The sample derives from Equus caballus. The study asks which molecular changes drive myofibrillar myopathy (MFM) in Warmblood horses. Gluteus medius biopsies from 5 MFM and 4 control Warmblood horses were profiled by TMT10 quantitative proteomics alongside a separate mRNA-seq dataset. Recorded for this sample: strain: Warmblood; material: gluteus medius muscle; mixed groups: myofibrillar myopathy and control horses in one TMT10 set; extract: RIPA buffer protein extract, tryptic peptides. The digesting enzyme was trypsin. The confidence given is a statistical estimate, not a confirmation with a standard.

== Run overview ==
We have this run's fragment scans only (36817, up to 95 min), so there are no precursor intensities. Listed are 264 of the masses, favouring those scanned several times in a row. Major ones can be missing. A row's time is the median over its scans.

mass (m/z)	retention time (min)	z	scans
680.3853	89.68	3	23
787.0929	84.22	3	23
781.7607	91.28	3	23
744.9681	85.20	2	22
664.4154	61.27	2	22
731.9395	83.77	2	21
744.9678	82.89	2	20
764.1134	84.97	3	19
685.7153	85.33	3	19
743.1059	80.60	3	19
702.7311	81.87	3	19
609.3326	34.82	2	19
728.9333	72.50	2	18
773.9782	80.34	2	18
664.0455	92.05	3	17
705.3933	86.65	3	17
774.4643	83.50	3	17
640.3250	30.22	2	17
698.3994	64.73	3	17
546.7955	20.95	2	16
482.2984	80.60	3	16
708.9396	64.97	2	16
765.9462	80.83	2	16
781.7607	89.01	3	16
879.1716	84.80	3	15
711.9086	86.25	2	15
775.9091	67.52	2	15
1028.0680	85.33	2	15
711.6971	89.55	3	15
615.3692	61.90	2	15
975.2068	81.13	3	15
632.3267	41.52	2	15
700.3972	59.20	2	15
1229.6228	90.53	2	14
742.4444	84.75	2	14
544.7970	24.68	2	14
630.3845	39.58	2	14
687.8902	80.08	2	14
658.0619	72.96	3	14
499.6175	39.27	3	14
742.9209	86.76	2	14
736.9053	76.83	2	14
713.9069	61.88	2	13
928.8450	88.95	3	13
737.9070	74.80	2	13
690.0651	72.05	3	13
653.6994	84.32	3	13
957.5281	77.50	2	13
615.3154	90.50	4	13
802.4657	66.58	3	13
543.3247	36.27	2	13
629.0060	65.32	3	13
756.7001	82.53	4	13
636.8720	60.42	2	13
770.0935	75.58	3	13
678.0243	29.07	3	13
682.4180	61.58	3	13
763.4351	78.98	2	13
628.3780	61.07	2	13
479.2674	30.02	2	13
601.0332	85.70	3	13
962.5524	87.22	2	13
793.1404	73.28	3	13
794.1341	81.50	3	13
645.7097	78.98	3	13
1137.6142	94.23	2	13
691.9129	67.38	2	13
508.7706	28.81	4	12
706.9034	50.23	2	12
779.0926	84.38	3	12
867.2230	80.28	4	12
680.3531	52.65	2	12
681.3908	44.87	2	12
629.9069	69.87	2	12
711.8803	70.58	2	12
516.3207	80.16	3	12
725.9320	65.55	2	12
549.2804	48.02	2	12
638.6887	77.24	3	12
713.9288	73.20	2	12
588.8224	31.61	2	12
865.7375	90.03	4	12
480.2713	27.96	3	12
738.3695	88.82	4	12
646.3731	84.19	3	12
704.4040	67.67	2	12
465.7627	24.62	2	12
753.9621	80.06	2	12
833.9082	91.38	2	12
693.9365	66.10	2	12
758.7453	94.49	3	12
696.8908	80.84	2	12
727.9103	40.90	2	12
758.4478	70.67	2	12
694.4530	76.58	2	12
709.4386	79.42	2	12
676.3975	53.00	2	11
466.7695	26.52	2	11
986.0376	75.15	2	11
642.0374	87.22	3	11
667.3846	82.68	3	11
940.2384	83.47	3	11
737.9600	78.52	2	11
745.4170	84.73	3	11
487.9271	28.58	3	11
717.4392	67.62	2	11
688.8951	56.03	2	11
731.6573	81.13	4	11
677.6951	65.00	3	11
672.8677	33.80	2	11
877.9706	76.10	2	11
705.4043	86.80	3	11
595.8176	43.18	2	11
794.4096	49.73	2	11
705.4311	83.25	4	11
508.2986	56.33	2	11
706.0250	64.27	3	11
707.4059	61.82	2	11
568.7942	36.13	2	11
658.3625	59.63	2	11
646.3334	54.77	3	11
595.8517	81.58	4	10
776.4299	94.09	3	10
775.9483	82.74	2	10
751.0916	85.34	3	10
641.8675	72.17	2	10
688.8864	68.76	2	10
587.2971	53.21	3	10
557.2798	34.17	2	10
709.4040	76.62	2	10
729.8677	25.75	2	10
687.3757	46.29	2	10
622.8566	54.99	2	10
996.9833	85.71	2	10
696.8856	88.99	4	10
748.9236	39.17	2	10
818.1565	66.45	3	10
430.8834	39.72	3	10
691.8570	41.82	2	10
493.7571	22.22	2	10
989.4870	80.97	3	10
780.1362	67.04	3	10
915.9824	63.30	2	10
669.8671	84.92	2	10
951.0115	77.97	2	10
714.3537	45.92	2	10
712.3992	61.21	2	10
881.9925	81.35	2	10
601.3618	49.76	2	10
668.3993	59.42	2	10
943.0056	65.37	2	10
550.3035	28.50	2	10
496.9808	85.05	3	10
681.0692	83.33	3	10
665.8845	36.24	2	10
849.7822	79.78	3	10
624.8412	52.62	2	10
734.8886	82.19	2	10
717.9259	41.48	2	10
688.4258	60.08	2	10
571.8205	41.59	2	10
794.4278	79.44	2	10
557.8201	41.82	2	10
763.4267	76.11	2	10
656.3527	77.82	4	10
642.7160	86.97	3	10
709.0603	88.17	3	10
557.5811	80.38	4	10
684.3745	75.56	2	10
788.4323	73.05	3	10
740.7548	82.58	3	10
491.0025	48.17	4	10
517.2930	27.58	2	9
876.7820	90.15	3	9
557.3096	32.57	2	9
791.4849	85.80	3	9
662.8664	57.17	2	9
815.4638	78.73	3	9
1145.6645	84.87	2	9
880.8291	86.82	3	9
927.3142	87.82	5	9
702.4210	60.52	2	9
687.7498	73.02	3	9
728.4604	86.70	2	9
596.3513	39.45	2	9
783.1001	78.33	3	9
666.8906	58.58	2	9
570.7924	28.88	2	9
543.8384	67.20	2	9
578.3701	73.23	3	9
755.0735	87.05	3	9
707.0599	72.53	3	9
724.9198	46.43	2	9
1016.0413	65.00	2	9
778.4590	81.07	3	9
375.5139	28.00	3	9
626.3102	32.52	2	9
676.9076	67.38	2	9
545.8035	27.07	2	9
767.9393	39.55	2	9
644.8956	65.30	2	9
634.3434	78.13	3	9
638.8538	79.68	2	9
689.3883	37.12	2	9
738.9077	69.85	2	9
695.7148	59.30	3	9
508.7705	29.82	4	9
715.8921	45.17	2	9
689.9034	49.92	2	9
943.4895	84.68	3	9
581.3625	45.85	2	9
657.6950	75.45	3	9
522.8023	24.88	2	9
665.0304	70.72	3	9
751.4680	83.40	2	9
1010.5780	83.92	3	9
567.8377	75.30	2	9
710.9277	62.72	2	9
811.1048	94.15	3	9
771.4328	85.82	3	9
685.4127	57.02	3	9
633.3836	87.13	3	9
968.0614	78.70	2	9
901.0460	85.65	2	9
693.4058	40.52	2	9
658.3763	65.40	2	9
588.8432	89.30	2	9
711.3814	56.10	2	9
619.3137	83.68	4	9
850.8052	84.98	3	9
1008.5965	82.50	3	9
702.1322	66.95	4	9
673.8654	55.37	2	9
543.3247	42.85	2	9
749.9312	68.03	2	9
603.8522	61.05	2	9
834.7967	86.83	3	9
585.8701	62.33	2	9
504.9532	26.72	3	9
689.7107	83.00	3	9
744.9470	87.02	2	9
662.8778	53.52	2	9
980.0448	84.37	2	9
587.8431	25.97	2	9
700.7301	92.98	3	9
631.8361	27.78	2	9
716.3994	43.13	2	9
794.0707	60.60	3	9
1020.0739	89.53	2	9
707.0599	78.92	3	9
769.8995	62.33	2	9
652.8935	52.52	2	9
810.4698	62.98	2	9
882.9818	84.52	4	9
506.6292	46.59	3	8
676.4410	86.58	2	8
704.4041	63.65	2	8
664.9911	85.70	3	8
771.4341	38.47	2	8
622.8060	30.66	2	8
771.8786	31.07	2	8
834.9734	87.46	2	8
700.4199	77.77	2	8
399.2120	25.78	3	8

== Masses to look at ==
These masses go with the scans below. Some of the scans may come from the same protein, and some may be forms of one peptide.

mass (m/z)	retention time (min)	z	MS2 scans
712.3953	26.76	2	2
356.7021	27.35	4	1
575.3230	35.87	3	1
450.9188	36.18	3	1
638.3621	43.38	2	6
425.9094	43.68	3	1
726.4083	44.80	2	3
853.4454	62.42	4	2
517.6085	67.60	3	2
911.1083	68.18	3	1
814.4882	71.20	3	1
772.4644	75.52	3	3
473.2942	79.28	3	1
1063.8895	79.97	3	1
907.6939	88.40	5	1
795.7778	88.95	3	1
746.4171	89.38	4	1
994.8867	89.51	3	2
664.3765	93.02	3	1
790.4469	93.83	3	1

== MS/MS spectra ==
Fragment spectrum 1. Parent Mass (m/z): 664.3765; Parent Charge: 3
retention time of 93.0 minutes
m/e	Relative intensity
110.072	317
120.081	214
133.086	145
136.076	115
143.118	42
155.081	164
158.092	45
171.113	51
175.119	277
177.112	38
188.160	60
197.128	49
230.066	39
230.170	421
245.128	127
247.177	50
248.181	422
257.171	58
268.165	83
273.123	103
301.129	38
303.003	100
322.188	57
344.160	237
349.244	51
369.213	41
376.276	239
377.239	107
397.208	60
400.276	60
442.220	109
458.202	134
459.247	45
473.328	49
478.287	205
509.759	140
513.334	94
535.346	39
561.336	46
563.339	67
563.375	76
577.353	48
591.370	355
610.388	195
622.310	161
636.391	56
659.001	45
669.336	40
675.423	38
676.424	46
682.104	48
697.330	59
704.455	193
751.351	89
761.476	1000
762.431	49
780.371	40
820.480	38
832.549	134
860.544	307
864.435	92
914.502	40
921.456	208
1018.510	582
Assignments: y1 = 175.119, y2 = 322.188, y3 = 459.247, y4 = 622.310, y5 = 751.351, y6 = 864.435, y7 = 921.456, y8 = 1018.510, y8(2+) = 509.759, b1 = 377.239, b2 = 478.287, b3 = 591.370, b4 = 704.455, b5 = 761.476, b6 = 860.544, y1-17 = 158.092, y3-17 = 442.220, a1 = 349.244, a3 = 563.375, a6 = 832.549, int. LG-28 = 143.118, int. PG = 155.081, int. LG = 171.113, int. LPG = 268.165, int. YH = 301.129, int. PGLE = 397.208, int. PGLEYH = 697.330, Imm-H = 110.072, Imm-F = 120.081, Imm-Y = 136.076, tag ion = 230.170
Best candidate: (+229.16)-FTLLGVLPGLEYHFR (confidence 0.99)
Protein: Immunoglobulin-like and fibronectin type III domain-containing protein 1 (A0A3Q2HDI2)

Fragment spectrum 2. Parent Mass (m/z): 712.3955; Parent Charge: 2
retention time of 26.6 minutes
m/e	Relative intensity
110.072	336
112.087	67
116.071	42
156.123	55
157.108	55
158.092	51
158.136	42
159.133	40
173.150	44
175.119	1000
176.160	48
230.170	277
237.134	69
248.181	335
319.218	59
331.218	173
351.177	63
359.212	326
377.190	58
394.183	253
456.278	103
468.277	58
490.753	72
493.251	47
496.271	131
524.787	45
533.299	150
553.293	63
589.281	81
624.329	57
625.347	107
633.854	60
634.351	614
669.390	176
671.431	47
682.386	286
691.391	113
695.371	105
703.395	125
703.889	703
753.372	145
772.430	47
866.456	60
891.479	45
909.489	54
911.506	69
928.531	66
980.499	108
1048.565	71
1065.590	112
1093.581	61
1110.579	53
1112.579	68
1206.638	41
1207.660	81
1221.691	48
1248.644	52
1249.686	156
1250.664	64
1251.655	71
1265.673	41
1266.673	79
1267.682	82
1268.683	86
Assignments: y1 = 175.119, y2 = 331.218, y5 = 671.431, y8 = 928.531, y9 = 1065.590, y9(2+) = 533.299, b1 = 359.212, b2 = 496.271, b3 = 553.293, b4 = 624.329, b5 = 753.372, b5(2+) = 377.190, b6 = 866.456, b7 = 980.499, b7(2+) = 490.753, b8 = 1093.581, b9 = 1249.686, b9(2+) = 625.347, y1-18 = 157.108, y1-17 = 158.092, y8-17 = 911.506, y9-17 = 1048.565, y9-17(2+) = 524.787, a2 = 468.277, a9 = 1221.691, parent-18(2+) = 703.395, parent-17(2+) = 703.889, Imm-H = 110.072, Imm-R-17 = 112.087, tag ion = 230.170
Best candidate: (+229.16)-EHGAELNLRR (confidence 0.99)
Protein: Glucose-6-phosphate isomerase (GPI, A0A9L0SXU9)

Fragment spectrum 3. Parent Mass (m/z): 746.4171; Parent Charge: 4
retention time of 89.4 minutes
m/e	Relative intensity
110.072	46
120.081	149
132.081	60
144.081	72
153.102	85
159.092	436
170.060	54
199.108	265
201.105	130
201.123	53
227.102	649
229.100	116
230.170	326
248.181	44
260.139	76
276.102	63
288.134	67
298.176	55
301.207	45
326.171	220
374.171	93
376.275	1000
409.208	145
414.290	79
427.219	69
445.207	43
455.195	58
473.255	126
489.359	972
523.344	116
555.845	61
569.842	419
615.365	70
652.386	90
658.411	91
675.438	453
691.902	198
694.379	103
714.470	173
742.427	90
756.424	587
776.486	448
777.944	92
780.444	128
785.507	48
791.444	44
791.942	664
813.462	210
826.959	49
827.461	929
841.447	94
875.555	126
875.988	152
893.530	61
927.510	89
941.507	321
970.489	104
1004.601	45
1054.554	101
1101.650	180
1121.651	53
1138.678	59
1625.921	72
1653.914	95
Assignments: y1 = 376.275, y2 = 489.359, y3 = 675.438, y4 = 776.486, y5 = 875.555, y6 = 1004.601, y7 = 1101.650, b1 = 301.207, b3 = 473.255, b9 = 1138.678, b9(2+) = 569.842, b11(2+) = 691.902, b12(2+) = 756.424, b13(2+) = 791.942, b14 = 1653.914, b14(2+) = 827.461, b15(2+) = 875.988, b16(2+) = 941.507, b18(2+) = 1054.554, y3-17 = 658.411, b9-17 = 1121.651, a14 = 1625.921, int. PE-28 = 199.108, int. PM-28 = 201.105, int. VT = 201.123, int. PE = 227.102, int. PM = 229.100, int. TW-28 = 260.139, int. TW = 288.134, int. PEV = 326.171, int. PFE = 374.171, int. PEVT = 427.219, int. PFEA = 445.207, int. PMPE = 455.195, Imm-F = 120.081, Imm-W = 159.092, tag ion = 230.170
Best candidate: (+229.16)-AGDTIRVPVPFEAAPMPEVTWLK(+229.16) (confidence 0.99)
Protein: Immunoglobulin-like and fibronectin type III domain-containing protein 1 (A0A3Q2HDI2)

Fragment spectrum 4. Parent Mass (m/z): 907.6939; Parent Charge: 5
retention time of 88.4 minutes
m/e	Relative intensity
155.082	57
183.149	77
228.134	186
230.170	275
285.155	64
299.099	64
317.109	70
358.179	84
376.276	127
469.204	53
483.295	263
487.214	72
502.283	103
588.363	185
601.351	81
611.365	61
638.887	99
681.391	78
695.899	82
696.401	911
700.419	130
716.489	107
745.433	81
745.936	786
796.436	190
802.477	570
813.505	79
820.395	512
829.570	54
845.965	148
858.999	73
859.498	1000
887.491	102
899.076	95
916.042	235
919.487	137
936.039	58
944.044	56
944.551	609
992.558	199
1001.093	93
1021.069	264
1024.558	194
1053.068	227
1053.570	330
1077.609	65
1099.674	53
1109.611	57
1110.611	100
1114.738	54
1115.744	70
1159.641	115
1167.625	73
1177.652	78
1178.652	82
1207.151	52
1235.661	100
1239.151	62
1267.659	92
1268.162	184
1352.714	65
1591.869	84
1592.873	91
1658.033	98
Assignments: y8 = 820.395, y9 = 1177.652, y11(2+) = 681.391, y13 = 1591.869, y13(2+) = 796.436, y14(2+) = 845.965, y15(2+) = 919.487, y17(2+) = 1024.558, y18(2+) = 1053.068, y19(2+) = 1109.611, y22(2+) = 1239.151, y23(2+) = 1267.659, y25(2+) = 1352.714, b5(2+) = 483.295, b7(2+) = 588.363, b8(2+) = 638.887, b9(2+) = 696.401, b10(2+) = 745.936, b11(2+) = 802.477, b12(2+) = 859.498, b13(2+) = 916.042, b14(2+) = 944.551, b15(2+) = 1001.093, y9-18 = 1159.641, y15-64(2+) = 887.491, y17-64(2+) = 992.558, y18-64(2+) = 1021.069, y19-64(2+) = 1077.609, y22-64(2+) = 1207.151, y23-64(2+) = 1235.661, b14-17(2+) = 936.039, int. GP = 155.082, int. IN = 228.134, int. NIG = 285.155, int. GGSD = 317.109, int. PLM(+15.99) = 358.179, tag ion = 230.170, y18(2+) isotope = 1053.570, y9 isotope = 1178.652, y23(2+) isotope = 1268.162, y13 isotope = 1592.873
Best candidate: (+229.16)-GYTGK(+229.16)PITDVINIGIGGSDLGPLM(+15.99)VTEALK(+229.16)PYSSGGPR (confidence 0.99)
Protein: Glucose-6-phosphate isomerase (GPI, A0A9L0SXU9)

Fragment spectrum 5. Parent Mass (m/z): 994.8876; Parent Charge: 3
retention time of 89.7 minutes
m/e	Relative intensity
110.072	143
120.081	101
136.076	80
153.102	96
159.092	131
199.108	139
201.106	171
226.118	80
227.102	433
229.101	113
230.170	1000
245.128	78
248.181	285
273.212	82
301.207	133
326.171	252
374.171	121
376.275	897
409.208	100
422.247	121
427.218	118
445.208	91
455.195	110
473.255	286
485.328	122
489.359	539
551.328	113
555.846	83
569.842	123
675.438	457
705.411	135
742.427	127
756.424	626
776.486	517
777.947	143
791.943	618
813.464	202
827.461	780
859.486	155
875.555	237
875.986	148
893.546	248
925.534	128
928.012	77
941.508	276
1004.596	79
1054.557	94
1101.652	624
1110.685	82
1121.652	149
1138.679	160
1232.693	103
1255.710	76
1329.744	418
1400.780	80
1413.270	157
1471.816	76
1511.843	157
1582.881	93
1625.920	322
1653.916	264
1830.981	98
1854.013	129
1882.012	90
The same neutral mass as scan 3, at another charge and at about the same time. Recurring here: scan 3's b18(2+), y1, y2, y3, y4, y5, y6 and y7.
Assignments: y1 = 376.275, y2 = 489.359, y3 = 675.438, y4 = 776.486, y5 = 875.555, y6 = 1004.596, y7 = 1101.652, y7(2+) = 551.328, y8 = 1232.693, y9 = 1329.744, y10 = 1400.780, y11 = 1471.816, y20(2+) = 1255.710, b1 = 301.207, b3 = 473.255, b6(2+) = 422.247, b9 = 1138.679, b9(2+) = 569.842, b12 = 1511.843, b12(2+) = 756.424, b13 = 1582.881, b13(2+) = 791.943, b14 = 1653.916, b14(2+) = 827.461, b15(2+) = 875.986, b16 = 1882.012, b16(2+) = 941.508, b18(2+) = 1054.557, b7-17 = 925.534, b9-17 = 1121.652, a1 = 273.212, a9 = 1110.685, a14 = 1625.920, a16 = 1854.013, int. PE-28 = 199.108, int. PM-28 = 201.106, int. PE = 227.102, int. PM = 229.101, int. PF = 245.128, int. PEV = 326.171, int. PFE = 374.171, int. PEVT = 427.218, int. PFEA = 445.208, int. PMPE = 455.195, Imm-F = 120.081, Imm-W = 159.092, tag ion = 230.170
Best candidate: (+229.16)-AGDTIRVPVPFEAAPMPEVTWLK(+229.16) (confidence 0.99)
Protein: Immunoglobulin-like and fibronectin type III domain-containing protein 1 (A0A3Q2HDI2)

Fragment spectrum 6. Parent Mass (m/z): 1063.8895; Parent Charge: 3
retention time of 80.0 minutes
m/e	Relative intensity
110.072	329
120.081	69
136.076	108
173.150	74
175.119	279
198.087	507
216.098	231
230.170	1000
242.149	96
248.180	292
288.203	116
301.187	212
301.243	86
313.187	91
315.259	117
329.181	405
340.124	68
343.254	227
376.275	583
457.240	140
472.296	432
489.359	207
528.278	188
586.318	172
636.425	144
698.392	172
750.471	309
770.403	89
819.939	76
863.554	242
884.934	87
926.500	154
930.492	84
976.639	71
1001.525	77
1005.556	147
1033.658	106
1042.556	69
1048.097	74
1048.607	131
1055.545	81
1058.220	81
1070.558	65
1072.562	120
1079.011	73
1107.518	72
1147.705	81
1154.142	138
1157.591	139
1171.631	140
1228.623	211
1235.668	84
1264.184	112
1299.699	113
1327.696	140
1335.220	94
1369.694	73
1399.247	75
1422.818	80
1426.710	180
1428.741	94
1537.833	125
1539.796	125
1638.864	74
Assignments: y1 = 376.275, y2 = 489.359, y3 = 636.425, y4 = 750.471, y5 = 863.554, y6 = 976.639, y7 = 1033.658, y8 = 1147.705, y11 = 1422.818, y12 = 1537.833, b1 = 343.254, b2 = 472.296, b4 = 698.392, b6 = 926.500, b8 = 1070.558, b9 = 1157.591, b10 = 1228.623, b11 = 1327.696, b12 = 1428.741, b19(2+) = 1079.011, b20(2+) = 1107.518, a1 = 315.259, a8 = 1042.556, a11 = 1299.699, parent-17(3+) = 1058.220, int. TN-18 = 198.087, int. TN = 216.098, int. SHD = 340.124, Imm-H = 110.072, Imm-F = 120.081, tag ion = 230.170
Best candidate: (+229.16)-IEPELDGSSAVTSHDSSTNGLINFIK(+229.16) (confidence 0.99)
Protein: Glucose-6-phosphate isomerase (GPI, A0A9L0SXU9)

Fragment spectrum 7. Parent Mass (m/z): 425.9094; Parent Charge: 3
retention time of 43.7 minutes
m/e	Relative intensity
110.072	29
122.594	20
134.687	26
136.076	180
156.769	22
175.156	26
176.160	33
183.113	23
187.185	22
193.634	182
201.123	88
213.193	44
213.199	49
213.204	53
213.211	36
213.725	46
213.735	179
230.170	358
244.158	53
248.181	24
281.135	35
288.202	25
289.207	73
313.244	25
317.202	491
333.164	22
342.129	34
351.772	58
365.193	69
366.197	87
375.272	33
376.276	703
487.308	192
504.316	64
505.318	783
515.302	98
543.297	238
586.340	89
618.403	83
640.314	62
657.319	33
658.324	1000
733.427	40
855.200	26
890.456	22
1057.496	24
Assignments: y1 = 376.276, y2 = 505.318, y3 = 618.403, y4 = 733.427, b1 = 317.202, b3 = 543.297, b4 = 658.324, y2-18 = 487.308, y2-18(2+) = 244.158, b4-18 = 640.314, a1 = 289.207, a3 = 515.302, int. PED = 342.129, tag ion = 230.170
Best candidate: (+229.16)-SPEDIEK(+229.16) (confidence 0.50); alternatively (+229.16)-SPEDLEK(+229.16) (confidence 0.50)
I/L variants: identical fragment masses.
Protein: Glucose-6-phosphate isomerase (GPI, A0A9L0SXU9)

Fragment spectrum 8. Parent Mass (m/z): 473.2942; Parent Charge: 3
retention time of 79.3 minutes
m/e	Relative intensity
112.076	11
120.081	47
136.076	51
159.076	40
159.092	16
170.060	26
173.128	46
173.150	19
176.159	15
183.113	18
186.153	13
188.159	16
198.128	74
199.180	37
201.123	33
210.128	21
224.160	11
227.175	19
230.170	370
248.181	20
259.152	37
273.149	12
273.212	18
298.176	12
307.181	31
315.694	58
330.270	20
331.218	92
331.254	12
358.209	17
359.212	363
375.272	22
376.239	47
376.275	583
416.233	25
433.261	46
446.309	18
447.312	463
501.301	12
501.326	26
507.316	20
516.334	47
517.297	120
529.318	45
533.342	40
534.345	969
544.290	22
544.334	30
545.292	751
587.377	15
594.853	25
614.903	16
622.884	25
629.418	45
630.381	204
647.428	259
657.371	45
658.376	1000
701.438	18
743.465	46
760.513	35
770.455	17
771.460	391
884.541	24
Assignments: y1 = 376.275, y2 = 447.312, y2(2+) = 224.160, y3 = 534.345, y4 = 647.428, y5 = 760.513, b1 = 359.212, b2 = 545.292, b3 = 658.376, b4 = 771.460, b5 = 884.541, y3-18 = 516.334, y4-18 = 629.418, a1 = 331.218, a2 = 517.297, a3 = 630.381, a4 = 743.465, int. SA = 159.076, int. LS-28 = 173.128, int. LS-18 = 183.113, int. LL-28 = 199.180, int. LS = 201.123, int. LL = 227.175, Imm-W = 159.092, tag ion = 230.170
Best candidate: (+229.16)-EWLLLSAK(+229.16) (confidence 0.99)
Protein: Glucose-6-phosphate isomerase (GPI, A0A9L0SXU9)

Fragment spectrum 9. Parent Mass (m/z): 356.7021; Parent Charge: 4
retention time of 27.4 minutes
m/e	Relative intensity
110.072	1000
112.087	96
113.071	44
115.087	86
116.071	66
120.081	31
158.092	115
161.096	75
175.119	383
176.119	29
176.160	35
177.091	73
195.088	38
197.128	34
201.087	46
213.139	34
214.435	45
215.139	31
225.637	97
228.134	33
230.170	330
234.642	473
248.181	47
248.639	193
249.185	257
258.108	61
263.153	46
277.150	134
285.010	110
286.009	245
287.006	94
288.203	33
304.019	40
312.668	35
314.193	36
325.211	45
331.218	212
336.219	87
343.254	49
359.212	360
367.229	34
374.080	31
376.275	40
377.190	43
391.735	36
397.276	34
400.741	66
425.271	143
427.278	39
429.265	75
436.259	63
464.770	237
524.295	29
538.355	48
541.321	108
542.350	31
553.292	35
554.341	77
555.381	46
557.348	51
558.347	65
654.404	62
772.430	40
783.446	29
The same neutral mass as scan 2, at another charge. The peaks in common include scan 2's b1, b3, b5(2+), y1 and y2.
Assignments: y1 = 175.119, y2 = 331.218, y4 = 558.347, y5(2+) = 336.219, y6(2+) = 400.741, y7(2+) = 436.259, y8(2+) = 464.770, b1 = 359.212, b2(2+) = 248.639, b3 = 553.292, b3(2+) = 277.150, b4(2+) = 312.668, b5(2+) = 377.190, y1-17 = 158.092, y2-17 = 314.193, y3-17 = 427.278, y4-17 = 541.321, y5-17 = 654.404, y6-17 = 783.446, y6-18(2+) = 391.735, y9-18(2+) = 524.295, int. HG = 195.088, int. AE = 201.087, int. LN = 228.134, int. GAE = 258.108, Imm-H = 110.072, Imm-R-17 = 112.087, tag ion = 230.170, y1 isotope = 176.119
Best candidate: (+229.16)-EHGAELNLRR (confidence 0.99)
Protein: Glucose-6-phosphate isomerase (GPI, A0A9L0SXU9)

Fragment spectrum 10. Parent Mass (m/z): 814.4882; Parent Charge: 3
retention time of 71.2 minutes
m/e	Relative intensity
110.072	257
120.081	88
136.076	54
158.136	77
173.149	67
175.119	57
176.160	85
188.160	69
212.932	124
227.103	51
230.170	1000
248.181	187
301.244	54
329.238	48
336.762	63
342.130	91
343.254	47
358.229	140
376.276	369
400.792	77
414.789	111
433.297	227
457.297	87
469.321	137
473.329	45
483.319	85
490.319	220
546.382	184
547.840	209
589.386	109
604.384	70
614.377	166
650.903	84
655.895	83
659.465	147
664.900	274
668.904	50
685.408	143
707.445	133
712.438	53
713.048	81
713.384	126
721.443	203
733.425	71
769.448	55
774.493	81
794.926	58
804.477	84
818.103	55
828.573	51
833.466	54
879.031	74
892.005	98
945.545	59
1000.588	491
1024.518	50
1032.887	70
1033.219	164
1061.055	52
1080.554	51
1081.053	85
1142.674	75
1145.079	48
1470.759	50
Assignments: y1 = 376.276, y2 = 433.297, y3 = 546.382, y4 = 659.465, y5 = 774.493, y7 = 1000.588, y12(2+) = 879.031, b1 = 358.229, b2 = 457.297, b4 = 685.408, b7(2+) = 614.377, b8(2+) = 664.900, b9(2+) = 721.443, b12(2+) = 892.005, b8-18(2+) = 655.895, b9-18(2+) = 712.438, int. PED = 342.130, tag ion = 230.170
Best candidate: (+229.16)-QVIDK(+229.16)GQTIPEDILGK(+229.16) (confidence 0.99)
Protein: mitogen-activated protein kinase kinase (MAP2K6, A0A3Q2HTP6)

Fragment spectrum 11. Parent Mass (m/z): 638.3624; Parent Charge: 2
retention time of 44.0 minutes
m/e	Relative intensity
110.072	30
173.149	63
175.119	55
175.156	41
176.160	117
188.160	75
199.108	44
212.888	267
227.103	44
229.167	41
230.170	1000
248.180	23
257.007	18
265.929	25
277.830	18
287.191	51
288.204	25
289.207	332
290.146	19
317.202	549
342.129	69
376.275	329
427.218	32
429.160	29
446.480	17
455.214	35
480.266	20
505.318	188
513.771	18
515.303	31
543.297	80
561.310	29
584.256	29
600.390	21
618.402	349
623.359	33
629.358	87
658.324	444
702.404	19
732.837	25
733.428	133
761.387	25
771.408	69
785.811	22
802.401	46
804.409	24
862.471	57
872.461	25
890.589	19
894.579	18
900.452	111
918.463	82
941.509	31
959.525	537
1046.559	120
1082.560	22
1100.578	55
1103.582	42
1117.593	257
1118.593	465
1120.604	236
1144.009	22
Assignments: y1 = 376.275, y2 = 505.318, y3 = 618.402, y4 = 733.428, y5 = 862.471, y6 = 959.525, y6(2+) = 480.266, b1 = 317.202, b3 = 543.297, b4 = 658.324, b5 = 771.408, b6 = 900.452, y3-18 = 600.390, y6-18 = 941.509, a1 = 289.207, a3 = 515.303, a6 = 872.461, parent-18(2+) = 629.358, int. PE-28 = 199.108, int. PE = 227.103, int. PED = 342.129, int. PEDI = 455.214, int. PEDIE = 584.256, tag ion = 230.170
Best candidate: (+229.16)-SPEDIEK(+229.16) (confidence 0.50); alternatively (+229.16)-SPEDLEK(+229.16) (confidence 0.50)
I/L variants: identical fragment masses.
Protein: Glucose-6-phosphate isomerase (GPI, A0A9L0SXU9)

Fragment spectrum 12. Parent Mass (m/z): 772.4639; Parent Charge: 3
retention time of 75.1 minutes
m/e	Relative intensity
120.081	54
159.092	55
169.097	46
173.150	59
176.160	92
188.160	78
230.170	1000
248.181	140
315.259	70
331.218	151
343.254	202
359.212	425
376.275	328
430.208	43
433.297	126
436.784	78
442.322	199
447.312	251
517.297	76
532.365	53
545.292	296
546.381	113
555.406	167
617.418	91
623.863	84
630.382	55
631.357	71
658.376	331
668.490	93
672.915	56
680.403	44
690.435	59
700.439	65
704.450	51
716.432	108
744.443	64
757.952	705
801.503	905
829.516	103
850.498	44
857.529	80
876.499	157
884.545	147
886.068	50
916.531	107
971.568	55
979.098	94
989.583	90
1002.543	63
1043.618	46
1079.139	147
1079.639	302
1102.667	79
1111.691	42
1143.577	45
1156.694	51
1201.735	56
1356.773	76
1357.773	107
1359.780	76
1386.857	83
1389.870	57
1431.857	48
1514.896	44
Relative to scan 8, this peptide measures about 897.51 Da heavier. The peaks in common include scan 8's b1, b2, b3, b5, y1 and y2. Shifted by that mass, divided by the ion's charge: scan 8's y2(2+) to 672.915 (y9(2+) here), y3 to 1431.857 (y10 here).
Assignments: y1 = 376.275, y2 = 447.312, y3 = 546.381, y4 = 617.418, y5 = 704.450, y6 = 801.503, y7 = 916.531, y9(2+) = 672.915, y10 = 1431.857, y10(2+) = 716.432, y12(2+) = 829.516, y14(2+) = 979.098, b1 = 359.212, b2 = 545.292, b3 = 658.376, b5 = 884.545, b6 = 971.568, b8(2+) = 700.439, b9 = 1514.896, b9(2+) = 757.952, a1 = 331.218, a2 = 517.297, a3 = 630.382, int. SAK(+229.16)D = 631.357, Imm-W = 159.092, tag ion = 230.170
Best candidate: (+229.16)-EWLLLSAK(+229.16)DPSAVAK(+229.16) (confidence 0.99)
Protein: Glucose-6-phosphate isomerase (GPI, A0A9L0SXU9)

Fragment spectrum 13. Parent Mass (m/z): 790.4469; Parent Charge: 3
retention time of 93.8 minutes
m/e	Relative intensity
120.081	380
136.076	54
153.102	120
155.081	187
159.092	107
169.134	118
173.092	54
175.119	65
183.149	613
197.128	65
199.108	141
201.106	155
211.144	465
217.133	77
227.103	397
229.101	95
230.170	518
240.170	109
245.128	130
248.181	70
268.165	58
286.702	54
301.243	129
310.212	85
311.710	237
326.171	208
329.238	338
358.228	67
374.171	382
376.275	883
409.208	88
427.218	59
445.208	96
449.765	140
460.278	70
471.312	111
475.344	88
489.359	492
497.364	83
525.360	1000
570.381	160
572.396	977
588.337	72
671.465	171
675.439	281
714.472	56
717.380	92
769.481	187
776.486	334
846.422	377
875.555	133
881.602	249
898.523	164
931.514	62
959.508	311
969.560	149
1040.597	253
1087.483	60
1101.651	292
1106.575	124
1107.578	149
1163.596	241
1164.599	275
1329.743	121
Compared with scan 3, the neutral mass is about 613.32 Da lighter. Recurring here: scan 3's y1, y2, y3, y4, y5 and y7. Shifted by that mass: that scan's b9 to 525.360 (b3 here), b14 to 1040.597 (b8 here).
Assignments: y1 = 376.275, y2 = 489.359, y3 = 675.439, y4 = 776.486, y5 = 875.555, y7 = 1101.651, y9 = 1329.743, b1 = 329.238, b3 = 525.360, b5 = 769.481, b6 = 898.523, b7 = 969.560, b8 = 1040.597, a1 = 301.243, a3 = 497.364, int. PEV = 326.171, int. PFE = 374.171, int. PEVT = 427.218, int. PFEA = 445.208, Imm-F = 120.081, Imm-W = 159.092, tag ion = 230.170
Best candidate: (+229.16)-VPVPFEAAPMPEVTWLK(+229.16) (confidence 0.99)
Protein: Immunoglobulin-like and fibronectin type III domain-containing protein 1 (A0A3Q2HDI2)

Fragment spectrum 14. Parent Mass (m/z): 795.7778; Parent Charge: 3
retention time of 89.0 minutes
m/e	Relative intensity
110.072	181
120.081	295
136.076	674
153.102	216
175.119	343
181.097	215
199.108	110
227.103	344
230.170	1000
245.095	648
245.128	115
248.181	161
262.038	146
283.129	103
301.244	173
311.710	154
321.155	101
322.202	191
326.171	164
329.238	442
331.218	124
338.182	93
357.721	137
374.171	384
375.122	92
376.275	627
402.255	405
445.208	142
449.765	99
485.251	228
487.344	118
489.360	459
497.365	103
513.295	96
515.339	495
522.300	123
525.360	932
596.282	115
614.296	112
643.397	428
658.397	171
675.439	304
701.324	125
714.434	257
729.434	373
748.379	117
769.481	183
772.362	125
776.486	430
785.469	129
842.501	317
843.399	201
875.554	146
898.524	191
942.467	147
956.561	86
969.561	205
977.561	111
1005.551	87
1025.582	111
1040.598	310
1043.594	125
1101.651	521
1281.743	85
Relative to scan 13, the neutral mass is about 15.99 Da heavier. The peaks in common include that scan's b7, b8, y1, y2, y3, y4, y5 and y7.
Assignments: y1 = 376.275, y2 = 489.360, y3 = 675.439, y4 = 776.486, y5 = 875.554, y7 = 1101.651, b1 = 329.238, b3 = 525.360, b5 = 769.481, b6 = 898.524, b7 = 969.561, b8 = 1040.598, y9-64 = 1281.743, a1 = 301.244, a3 = 497.365, int. PEV = 326.171, int. PFE = 374.171, int. PFEA = 445.208, Imm-F = 120.081, tag ion = 230.170
Best candidate: (+229.16)-VPVPFEAAPM(+15.99)PEVTWLK(+229.16) (confidence 0.99)
Protein: Immunoglobulin-like and fibronectin type III domain-containing protein 1 (A0A3Q2HDI2)

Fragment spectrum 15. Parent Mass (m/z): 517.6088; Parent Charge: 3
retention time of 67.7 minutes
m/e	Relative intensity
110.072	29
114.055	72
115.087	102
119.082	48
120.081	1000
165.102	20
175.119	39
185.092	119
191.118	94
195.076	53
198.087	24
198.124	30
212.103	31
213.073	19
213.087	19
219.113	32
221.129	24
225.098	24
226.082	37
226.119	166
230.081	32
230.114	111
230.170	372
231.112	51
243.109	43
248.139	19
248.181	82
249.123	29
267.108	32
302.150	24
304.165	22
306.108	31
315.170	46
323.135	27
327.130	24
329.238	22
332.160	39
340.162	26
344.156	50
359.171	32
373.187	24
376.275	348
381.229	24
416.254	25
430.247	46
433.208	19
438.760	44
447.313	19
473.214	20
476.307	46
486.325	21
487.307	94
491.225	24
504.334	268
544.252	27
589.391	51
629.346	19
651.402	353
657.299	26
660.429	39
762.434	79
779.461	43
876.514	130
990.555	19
Assignments: y1 = 376.275, y2 = 504.334, y3 = 651.402, y4 = 779.461, y5 = 876.514, y5(2+) = 438.760, y6 = 990.555, b1 = 114.055, b2 = 185.092, b3 = 332.160, b4 = 433.208, y2-18 = 486.325, y2-17 = 487.307, y4-17 = 762.434, y5-17(2+) = 430.247, b6-18 = 657.299, a3 = 304.165, int. AF-28 = 191.118, int. PQ-28 = 198.124, int. NP = 212.103, int. AF = 219.113, int. FT-28 = 221.129, int. PQ = 226.119, int. TQ = 230.114, int. FT-18 = 231.112, int. QN = 243.109, int. FT = 249.123, int. QNP = 340.162, int. TQN = 344.156, int. PQF = 373.187, int. FTQN = 491.225, Imm-F = 120.081, tag ion = 230.170
Best candidate: (+42.01)-AAFTQNPQFQK(+229.16) (confidence 0.99)
Protein: Glucose-6-phosphate isomerase (GPI, A0A9L0SXU9)

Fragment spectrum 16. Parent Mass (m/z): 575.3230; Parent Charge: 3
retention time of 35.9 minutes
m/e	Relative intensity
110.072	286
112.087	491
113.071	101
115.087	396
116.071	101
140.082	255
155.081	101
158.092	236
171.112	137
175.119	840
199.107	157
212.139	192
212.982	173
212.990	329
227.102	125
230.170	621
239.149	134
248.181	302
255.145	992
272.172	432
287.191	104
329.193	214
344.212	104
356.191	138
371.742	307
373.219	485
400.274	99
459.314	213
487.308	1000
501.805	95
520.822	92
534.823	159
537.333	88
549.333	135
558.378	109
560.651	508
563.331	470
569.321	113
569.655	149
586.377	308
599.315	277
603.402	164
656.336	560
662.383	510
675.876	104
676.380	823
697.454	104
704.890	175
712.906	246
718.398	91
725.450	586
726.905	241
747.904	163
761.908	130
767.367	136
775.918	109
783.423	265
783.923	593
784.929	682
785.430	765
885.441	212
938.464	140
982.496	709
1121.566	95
Assignments: y1 = 175.119, y2 = 272.172, y3 = 373.219, y5 = 599.315, y6 = 656.336, y8 = 885.441, y9 = 982.496, y12(2+) = 675.876, b1 = 287.191, b3 = 487.308, b4 = 586.377, b5(2+) = 371.742, b8(2+) = 534.823, b9(2+) = 563.331, b11(2+) = 676.380, b12(2+) = 726.905, y1-17 = 158.092, y2-17 = 255.145, y3-17 = 356.191, y7-17 = 767.367, y10-17 = 1121.566, b5-17 = 725.450, b12-17(2+) = 718.398, a3 = 459.314, a4 = 558.378, parent-18(3+) = 569.321, parent-17(3+) = 569.655, int. GP = 155.081, int. PT-28 = 171.112, int. PT = 199.107, int. PE = 227.102, Imm-R-17 = 112.087, tag ion = 230.170
Best candidate: (+229.16)-GSLVRPTQGPETPR (confidence 0.99)
Protein: Paxillin (PXN, A0A3Q2ICH4)

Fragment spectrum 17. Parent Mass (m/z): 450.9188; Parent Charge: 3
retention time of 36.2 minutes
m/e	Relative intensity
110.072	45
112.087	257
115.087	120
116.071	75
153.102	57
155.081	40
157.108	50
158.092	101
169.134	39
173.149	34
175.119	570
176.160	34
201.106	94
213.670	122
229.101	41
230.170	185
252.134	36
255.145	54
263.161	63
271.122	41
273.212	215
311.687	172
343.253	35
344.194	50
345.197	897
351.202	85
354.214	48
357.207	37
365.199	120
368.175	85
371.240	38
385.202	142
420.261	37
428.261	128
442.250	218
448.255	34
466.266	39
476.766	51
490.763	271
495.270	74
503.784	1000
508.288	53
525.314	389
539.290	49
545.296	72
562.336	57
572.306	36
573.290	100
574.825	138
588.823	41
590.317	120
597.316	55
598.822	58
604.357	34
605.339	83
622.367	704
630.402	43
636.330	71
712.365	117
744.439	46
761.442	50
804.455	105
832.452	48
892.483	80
Assignments: y1 = 175.119, y3 = 371.240, y4 = 428.261, y5 = 525.314, y5(2+) = 263.161, y6 = 622.367, y6(2+) = 311.687, y9(2+) = 503.784, b1 = 345.197, b2 = 442.250, b3 = 573.290, b4(2+) = 365.199, b7(2+) = 490.763, b8(2+) = 539.290, b9(2+) = 588.823, y1-18 = 157.108, y1-17 = 158.092, y3-17 = 354.214, y5-17 = 508.288, y6-17 = 605.339, y7-17 = 761.442, y8-17 = 892.483, y9-17(2+) = 495.270, b4-17 = 712.365, a3 = 545.296, int. PG = 155.081, int. PM-28 = 201.106, int. PM = 229.101, int. PPG = 252.134, int. PGPV = 351.202, int. PMR = 385.202, int. PPGPV = 448.255, int. PMRPPG = 636.330, Imm-R-17 = 112.087, tag ion = 230.170
Best candidate: (+229.16)-DPMRPPGPVR (confidence 0.99)
Protein: Immunoglobulin-like and fibronectin type III domain-containing protein 1 (A0A3Q2HDI2)

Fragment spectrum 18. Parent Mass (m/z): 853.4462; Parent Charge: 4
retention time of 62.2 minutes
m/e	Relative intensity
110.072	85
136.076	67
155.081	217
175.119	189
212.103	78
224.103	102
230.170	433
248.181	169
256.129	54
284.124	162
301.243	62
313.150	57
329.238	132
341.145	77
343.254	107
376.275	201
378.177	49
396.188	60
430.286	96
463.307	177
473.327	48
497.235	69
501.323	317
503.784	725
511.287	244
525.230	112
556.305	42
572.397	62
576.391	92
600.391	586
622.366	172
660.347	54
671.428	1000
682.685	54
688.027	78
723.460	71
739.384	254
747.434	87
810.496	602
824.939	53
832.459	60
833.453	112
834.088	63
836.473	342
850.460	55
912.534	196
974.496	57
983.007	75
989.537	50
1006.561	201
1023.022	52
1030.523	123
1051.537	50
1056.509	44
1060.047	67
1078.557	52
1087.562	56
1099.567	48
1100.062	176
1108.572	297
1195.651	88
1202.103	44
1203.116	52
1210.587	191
Relative to scan 17, the neutral mass is about 2060.02 Da heavier. Recurring here: that scan's y1, y6 and y9(2+).
Assignments: y1 = 175.119, y6 = 622.366, y9 = 1006.561, y9(2+) = 503.784, y15(2+) = 833.453, y18(2+) = 983.007, y19(3+) = 688.027, y20(2+) = 1060.047, y21(2+) = 1108.572, y21(3+) = 739.384, b1 = 329.238, b2 = 430.286, b3 = 501.323, b4 = 600.391, b5 = 671.428, b8 = 912.534, b11 = 1195.651, b23(2+) = 1203.116, y9-17 = 989.537, y15-17(2+) = 824.939, y18-17(2+) = 974.496, y19-17(2+) = 1023.022, y20-17(2+) = 1051.537, y21-18(2+) = 1099.567, y21-17(2+) = 1100.062, a1 = 301.243, a3 = 473.327, a4 = 572.397, int. GP = 155.081, int. GPG = 212.103, int. APS = 256.129, int. PGE = 284.124, int. APSG = 313.150, int. GPGE = 341.145, int. PSGPG = 396.188, int. PSGPGE = 525.230, tag ion = 230.170
Best candidate: (+229.16)-VTAVAPSGPGEPGPPSDAVFARDPMRPPGPVR (confidence 0.90)
Protein: Immunoglobulin-like and fibronectin type III domain-containing protein 1 (A0A3Q2HDI2)

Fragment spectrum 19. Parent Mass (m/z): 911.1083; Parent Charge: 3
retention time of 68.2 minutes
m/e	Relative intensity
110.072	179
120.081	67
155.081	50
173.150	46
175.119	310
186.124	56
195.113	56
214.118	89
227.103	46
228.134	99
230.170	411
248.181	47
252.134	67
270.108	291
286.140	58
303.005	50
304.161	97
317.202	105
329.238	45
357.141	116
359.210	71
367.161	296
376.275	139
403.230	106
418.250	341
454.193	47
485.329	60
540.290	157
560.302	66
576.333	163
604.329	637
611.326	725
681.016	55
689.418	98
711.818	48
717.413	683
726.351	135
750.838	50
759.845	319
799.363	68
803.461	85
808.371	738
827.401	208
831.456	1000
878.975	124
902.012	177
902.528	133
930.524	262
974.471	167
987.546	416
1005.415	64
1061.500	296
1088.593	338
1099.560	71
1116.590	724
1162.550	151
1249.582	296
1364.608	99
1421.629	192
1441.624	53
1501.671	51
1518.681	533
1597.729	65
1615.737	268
Assignments: y1 = 175.119, y2 = 304.161, y3 = 403.230, y4 = 540.290, y5 = 611.326, y6 = 726.351, y7 = 827.401, y8 = 974.471, y9 = 1061.500, y10 = 1162.550, y11 = 1249.582, y12 = 1364.608, y13 = 1421.629, y14 = 1518.681, y14(2+) = 759.845, y15 = 1615.737, y15(2+) = 808.371, b1 = 317.202, b2 = 418.250, b3 = 604.329, b4 = 717.413, b5 = 831.456, b6 = 930.524, b7 = 987.546, b8 = 1116.590, y14-18(2+) = 750.838, y15-18 = 1597.729, y15-18(2+) = 799.363, b8-17 = 1099.560, a3 = 576.333, a4 = 689.418, a5 = 803.461, a6 = 902.528, a8 = 1088.593, int. PG = 155.081, int. NV-28 = 186.124, int. PP = 195.113, int. NV = 214.118, int. EP = 227.103, int. LN = 228.134, int. PPG = 252.134, int. PGD = 270.108, int. VGE = 286.140, int. PGDS = 357.141, int. PPGD = 367.161, int. PPGDS = 454.193, Imm-H = 110.072, Imm-F = 120.081, tag ion = 230.170
Best candidate: (+229.16)-STWLNVGEPPGDSTSFTDAHVER (confidence 0.99)
Protein: Immunoglobulin-like and fibronectin type III domain-containing protein 1 (A0A3Q2HDI2)

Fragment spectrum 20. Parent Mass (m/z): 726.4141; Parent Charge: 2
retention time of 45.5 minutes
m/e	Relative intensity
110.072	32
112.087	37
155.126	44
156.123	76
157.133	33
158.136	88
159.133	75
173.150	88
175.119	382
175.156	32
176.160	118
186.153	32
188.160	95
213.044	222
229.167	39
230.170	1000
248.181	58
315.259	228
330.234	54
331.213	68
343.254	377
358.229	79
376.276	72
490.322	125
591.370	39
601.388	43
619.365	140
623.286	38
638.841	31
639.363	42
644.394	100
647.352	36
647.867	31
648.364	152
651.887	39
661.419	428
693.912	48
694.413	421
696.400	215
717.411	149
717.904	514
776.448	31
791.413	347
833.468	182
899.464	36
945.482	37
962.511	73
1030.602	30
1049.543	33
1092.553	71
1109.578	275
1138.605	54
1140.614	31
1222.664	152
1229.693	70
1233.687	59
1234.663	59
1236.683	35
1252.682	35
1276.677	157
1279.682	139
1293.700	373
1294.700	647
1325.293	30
Assignments: y1 = 175.119, y3 = 661.419, y4 = 776.448, y5 = 833.468, y6 = 962.511, y7 = 1109.578, b1 = 343.254, b2 = 490.322, b3 = 619.365, b5 = 791.413, b7(2+) = 639.363, y3-17 = 644.394, y6-17 = 945.482, y7-17 = 1092.553, a1 = 315.259, a3 = 591.370, parent-18(2+) = 717.411, parent-17(2+) = 717.904, Imm-R-17 = 112.087, tag ion = 230.170
Best candidate: (+229.16)-LFEGDK(+229.16)ER (confidence 0.99)
Protein: Glucose-6-phosphate isomerase (GPI, A0A9L0SXU9)

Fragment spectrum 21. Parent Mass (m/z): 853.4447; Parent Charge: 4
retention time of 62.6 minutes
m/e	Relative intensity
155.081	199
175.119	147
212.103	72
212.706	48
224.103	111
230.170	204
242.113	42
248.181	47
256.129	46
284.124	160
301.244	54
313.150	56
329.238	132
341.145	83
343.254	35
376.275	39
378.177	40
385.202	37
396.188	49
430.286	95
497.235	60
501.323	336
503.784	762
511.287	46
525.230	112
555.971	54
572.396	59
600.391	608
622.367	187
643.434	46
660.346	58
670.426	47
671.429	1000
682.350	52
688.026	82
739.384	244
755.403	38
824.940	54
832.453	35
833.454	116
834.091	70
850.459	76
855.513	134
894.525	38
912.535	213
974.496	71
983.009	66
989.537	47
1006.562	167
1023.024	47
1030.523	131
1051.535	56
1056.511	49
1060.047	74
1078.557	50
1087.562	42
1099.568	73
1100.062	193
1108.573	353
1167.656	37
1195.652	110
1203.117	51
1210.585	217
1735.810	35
Same precursor as scan 18 and at about the same time. Recurring here: scan 18's y9, y9(2+), y15(2+), y18(2+), y19(3+), y20(2+), y21(2+) and y21(3+).
Assignments: y1 = 175.119, y6 = 622.367, y9 = 1006.562, y9(2+) = 503.784, y15(2+) = 833.454, y15(3+) = 555.971, y18(2+) = 983.009, y19(3+) = 688.026, y20(2+) = 1060.047, y21(2+) = 1108.573, y21(3+) = 739.384, b1 = 329.238, b2 = 430.286, b3 = 501.323, b4 = 600.391, b5 = 671.429, b7 = 855.513, b8 = 912.535, b11 = 1195.652, b23(2+) = 1203.117, y9-17 = 989.537, y15-17(2+) = 824.940, y18-17(2+) = 974.496, y19-17(2+) = 1023.024, y20-17(2+) = 1051.535, y21-18(2+) = 1099.568, y21-17(2+) = 1100.062, b8-18 = 894.525, a1 = 301.244, a4 = 572.396, a5 = 643.434, a11 = 1167.656, int. GP = 155.081, int. GPG = 212.103, int. PSG-18 = 224.103, int. PSG = 242.113, int. APS = 256.129, int. PGE = 284.124, int. APSG = 313.150, int. GPGE = 341.145, int. PMR = 385.202, int. PSGPG = 396.188, int. PSGPGE = 525.230, tag ion = 230.170
Best candidate: (+229.16)-VTAVAPSGPGEPGPPSDAVFARDPMRPPGPVR (confidence 0.90)
Protein: Immunoglobulin-like and fibronectin type III domain-containing protein 1 (A0A3Q2HDI2)

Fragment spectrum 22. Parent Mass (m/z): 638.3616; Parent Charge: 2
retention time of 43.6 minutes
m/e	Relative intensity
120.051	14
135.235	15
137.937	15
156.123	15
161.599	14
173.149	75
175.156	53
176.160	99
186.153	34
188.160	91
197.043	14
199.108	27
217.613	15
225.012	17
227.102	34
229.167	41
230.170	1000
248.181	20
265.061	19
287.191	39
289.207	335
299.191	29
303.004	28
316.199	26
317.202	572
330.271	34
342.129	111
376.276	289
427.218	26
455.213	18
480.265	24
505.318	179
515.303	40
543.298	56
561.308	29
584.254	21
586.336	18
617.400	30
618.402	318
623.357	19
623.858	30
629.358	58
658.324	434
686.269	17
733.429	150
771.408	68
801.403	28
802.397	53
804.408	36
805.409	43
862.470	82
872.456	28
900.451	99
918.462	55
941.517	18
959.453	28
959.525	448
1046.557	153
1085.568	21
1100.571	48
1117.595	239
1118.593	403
Assignments: y1 = 376.276, y2 = 505.318, y3 = 618.402, y4 = 733.429, y5 = 862.470, y6 = 959.525, y6(2+) = 480.265, b1 = 317.202, b3 = 543.298, b4 = 658.324, b5 = 771.408, b6 = 900.451, y6-18 = 941.517, a1 = 289.207, a3 = 515.303, a6 = 872.456, parent-18(2+) = 629.358, int. PE-28 = 199.108, int. PE = 227.102, int. PED = 342.129, int. PEDI = 455.213, int. PEDIE = 584.254, tag ion = 230.170
Best candidate: (+229.16)-SPEDIEK(+229.16) (confidence 0.50); alternatively (+229.16)-SPEDLEK(+229.16) (confidence 0.50)
I/L variants: identical fragment masses.
Protein: Glucose-6-phosphate isomerase (GPI, A0A9L0SXU9)

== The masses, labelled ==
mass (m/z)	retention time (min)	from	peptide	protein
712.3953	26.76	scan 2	(+229.16)-EHGAELNLRR	GPI
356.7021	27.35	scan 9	(+229.16)-EHGAELNLRR	GPI
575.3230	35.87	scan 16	(+229.16)-GSLVRPTQGPETPR	PXN
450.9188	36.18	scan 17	(+229.16)-DPMRPPGPVR	Immunoglobulin-like and fibronectin type III domain-containing protein 1 (A0A3Q2HDI2)
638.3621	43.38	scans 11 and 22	(+229.16)-SPEDIEK(+229.16) (I or L uncertain)	GPI
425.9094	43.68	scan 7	(+229.16)-SPEDIEK(+229.16) (I or L uncertain)	GPI
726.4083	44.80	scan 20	(+229.16)-LFEGDK(+229.16)ER	GPI
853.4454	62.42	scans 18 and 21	(+229.16)-VTAVAPSGPGEPGPPSDAVFARDPMRPPGPVR	Immunoglobulin-like and fibronectin type III domain-containing protein 1 (A0A3Q2HDI2)
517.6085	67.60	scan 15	(+42.01)-AAFTQNPQFQK(+229.16)	GPI
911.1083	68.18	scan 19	(+229.16)-STWLNVGEPPGDSTSFTDAHVER	Immunoglobulin-like and fibronectin type III domain-containing protein 1 (A0A3Q2HDI2)
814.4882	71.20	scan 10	(+229.16)-QVIDK(+229.16)GQTIPEDILGK(+229.16)	MAP2K6
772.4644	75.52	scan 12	(+229.16)-EWLLLSAK(+229.16)DPSAVAK(+229.16)	GPI
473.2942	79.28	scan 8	(+229.16)-EWLLLSAK(+229.16)	GPI
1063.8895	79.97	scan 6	(+229.16)-IEPELDGSSAVTSHDSSTNGLINFIK(+229.16)	GPI
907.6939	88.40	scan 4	(+229.16)-GYTGK(+229.16)PITDVINIGIGGSDLGPLM(+15.99)VTEALK(+229.16)PYSSGGPR	GPI
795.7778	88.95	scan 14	(+229.16)-VPVPFEAAPM(+15.99)PEVTWLK(+229.16)	Immunoglobulin-like and fibronectin type III domain-containing protein 1 (A0A3Q2HDI2)
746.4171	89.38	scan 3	(+229.16)-AGDTIRVPVPFEAAPMPEVTWLK(+229.16)	Immunoglobulin-like and fibronectin type III domain-containing protein 1 (A0A3Q2HDI2)
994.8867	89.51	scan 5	(+229.16)-AGDTIRVPVPFEAAPMPEVTWLK(+229.16)	Immunoglobulin-like and fibronectin type III domain-containing protein 1 (A0A3Q2HDI2)
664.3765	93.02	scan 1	(+229.16)-FTLLGVLPGLEYHFR	Immunoglobulin-like and fibronectin type III domain-containing protein 1 (A0A3Q2HDI2)
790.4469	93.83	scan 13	(+229.16)-VPVPFEAAPMPEVTWLK(+229.16)	Immunoglobulin-like and fibronectin type III domain-containing protein 1 (A0A3Q2HDI2)

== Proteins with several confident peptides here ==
- Scans 1, 3, 5, 13, 14, 17, 18, 19 and 21: 6 peptides of Immunoglobulin-like and fibronectin type III domain-containing protein 1 (A0A3Q2HDI2). These scans cover residues 2083-2105, 2212-2243, 2356-2378 and 2493-2507 of its 2645 residues.
- Scans 2, 4, 6, 7, 8, 9, 11, 12, 15, 20 and 22: 8 peptides of Glucose-6-phosphate isomerase (GPI, A0A9L0SXU9). These scans cover residues 90-100, 107-124, 231-268, 315-329, 543-549 and 613-638 of its 646 residues.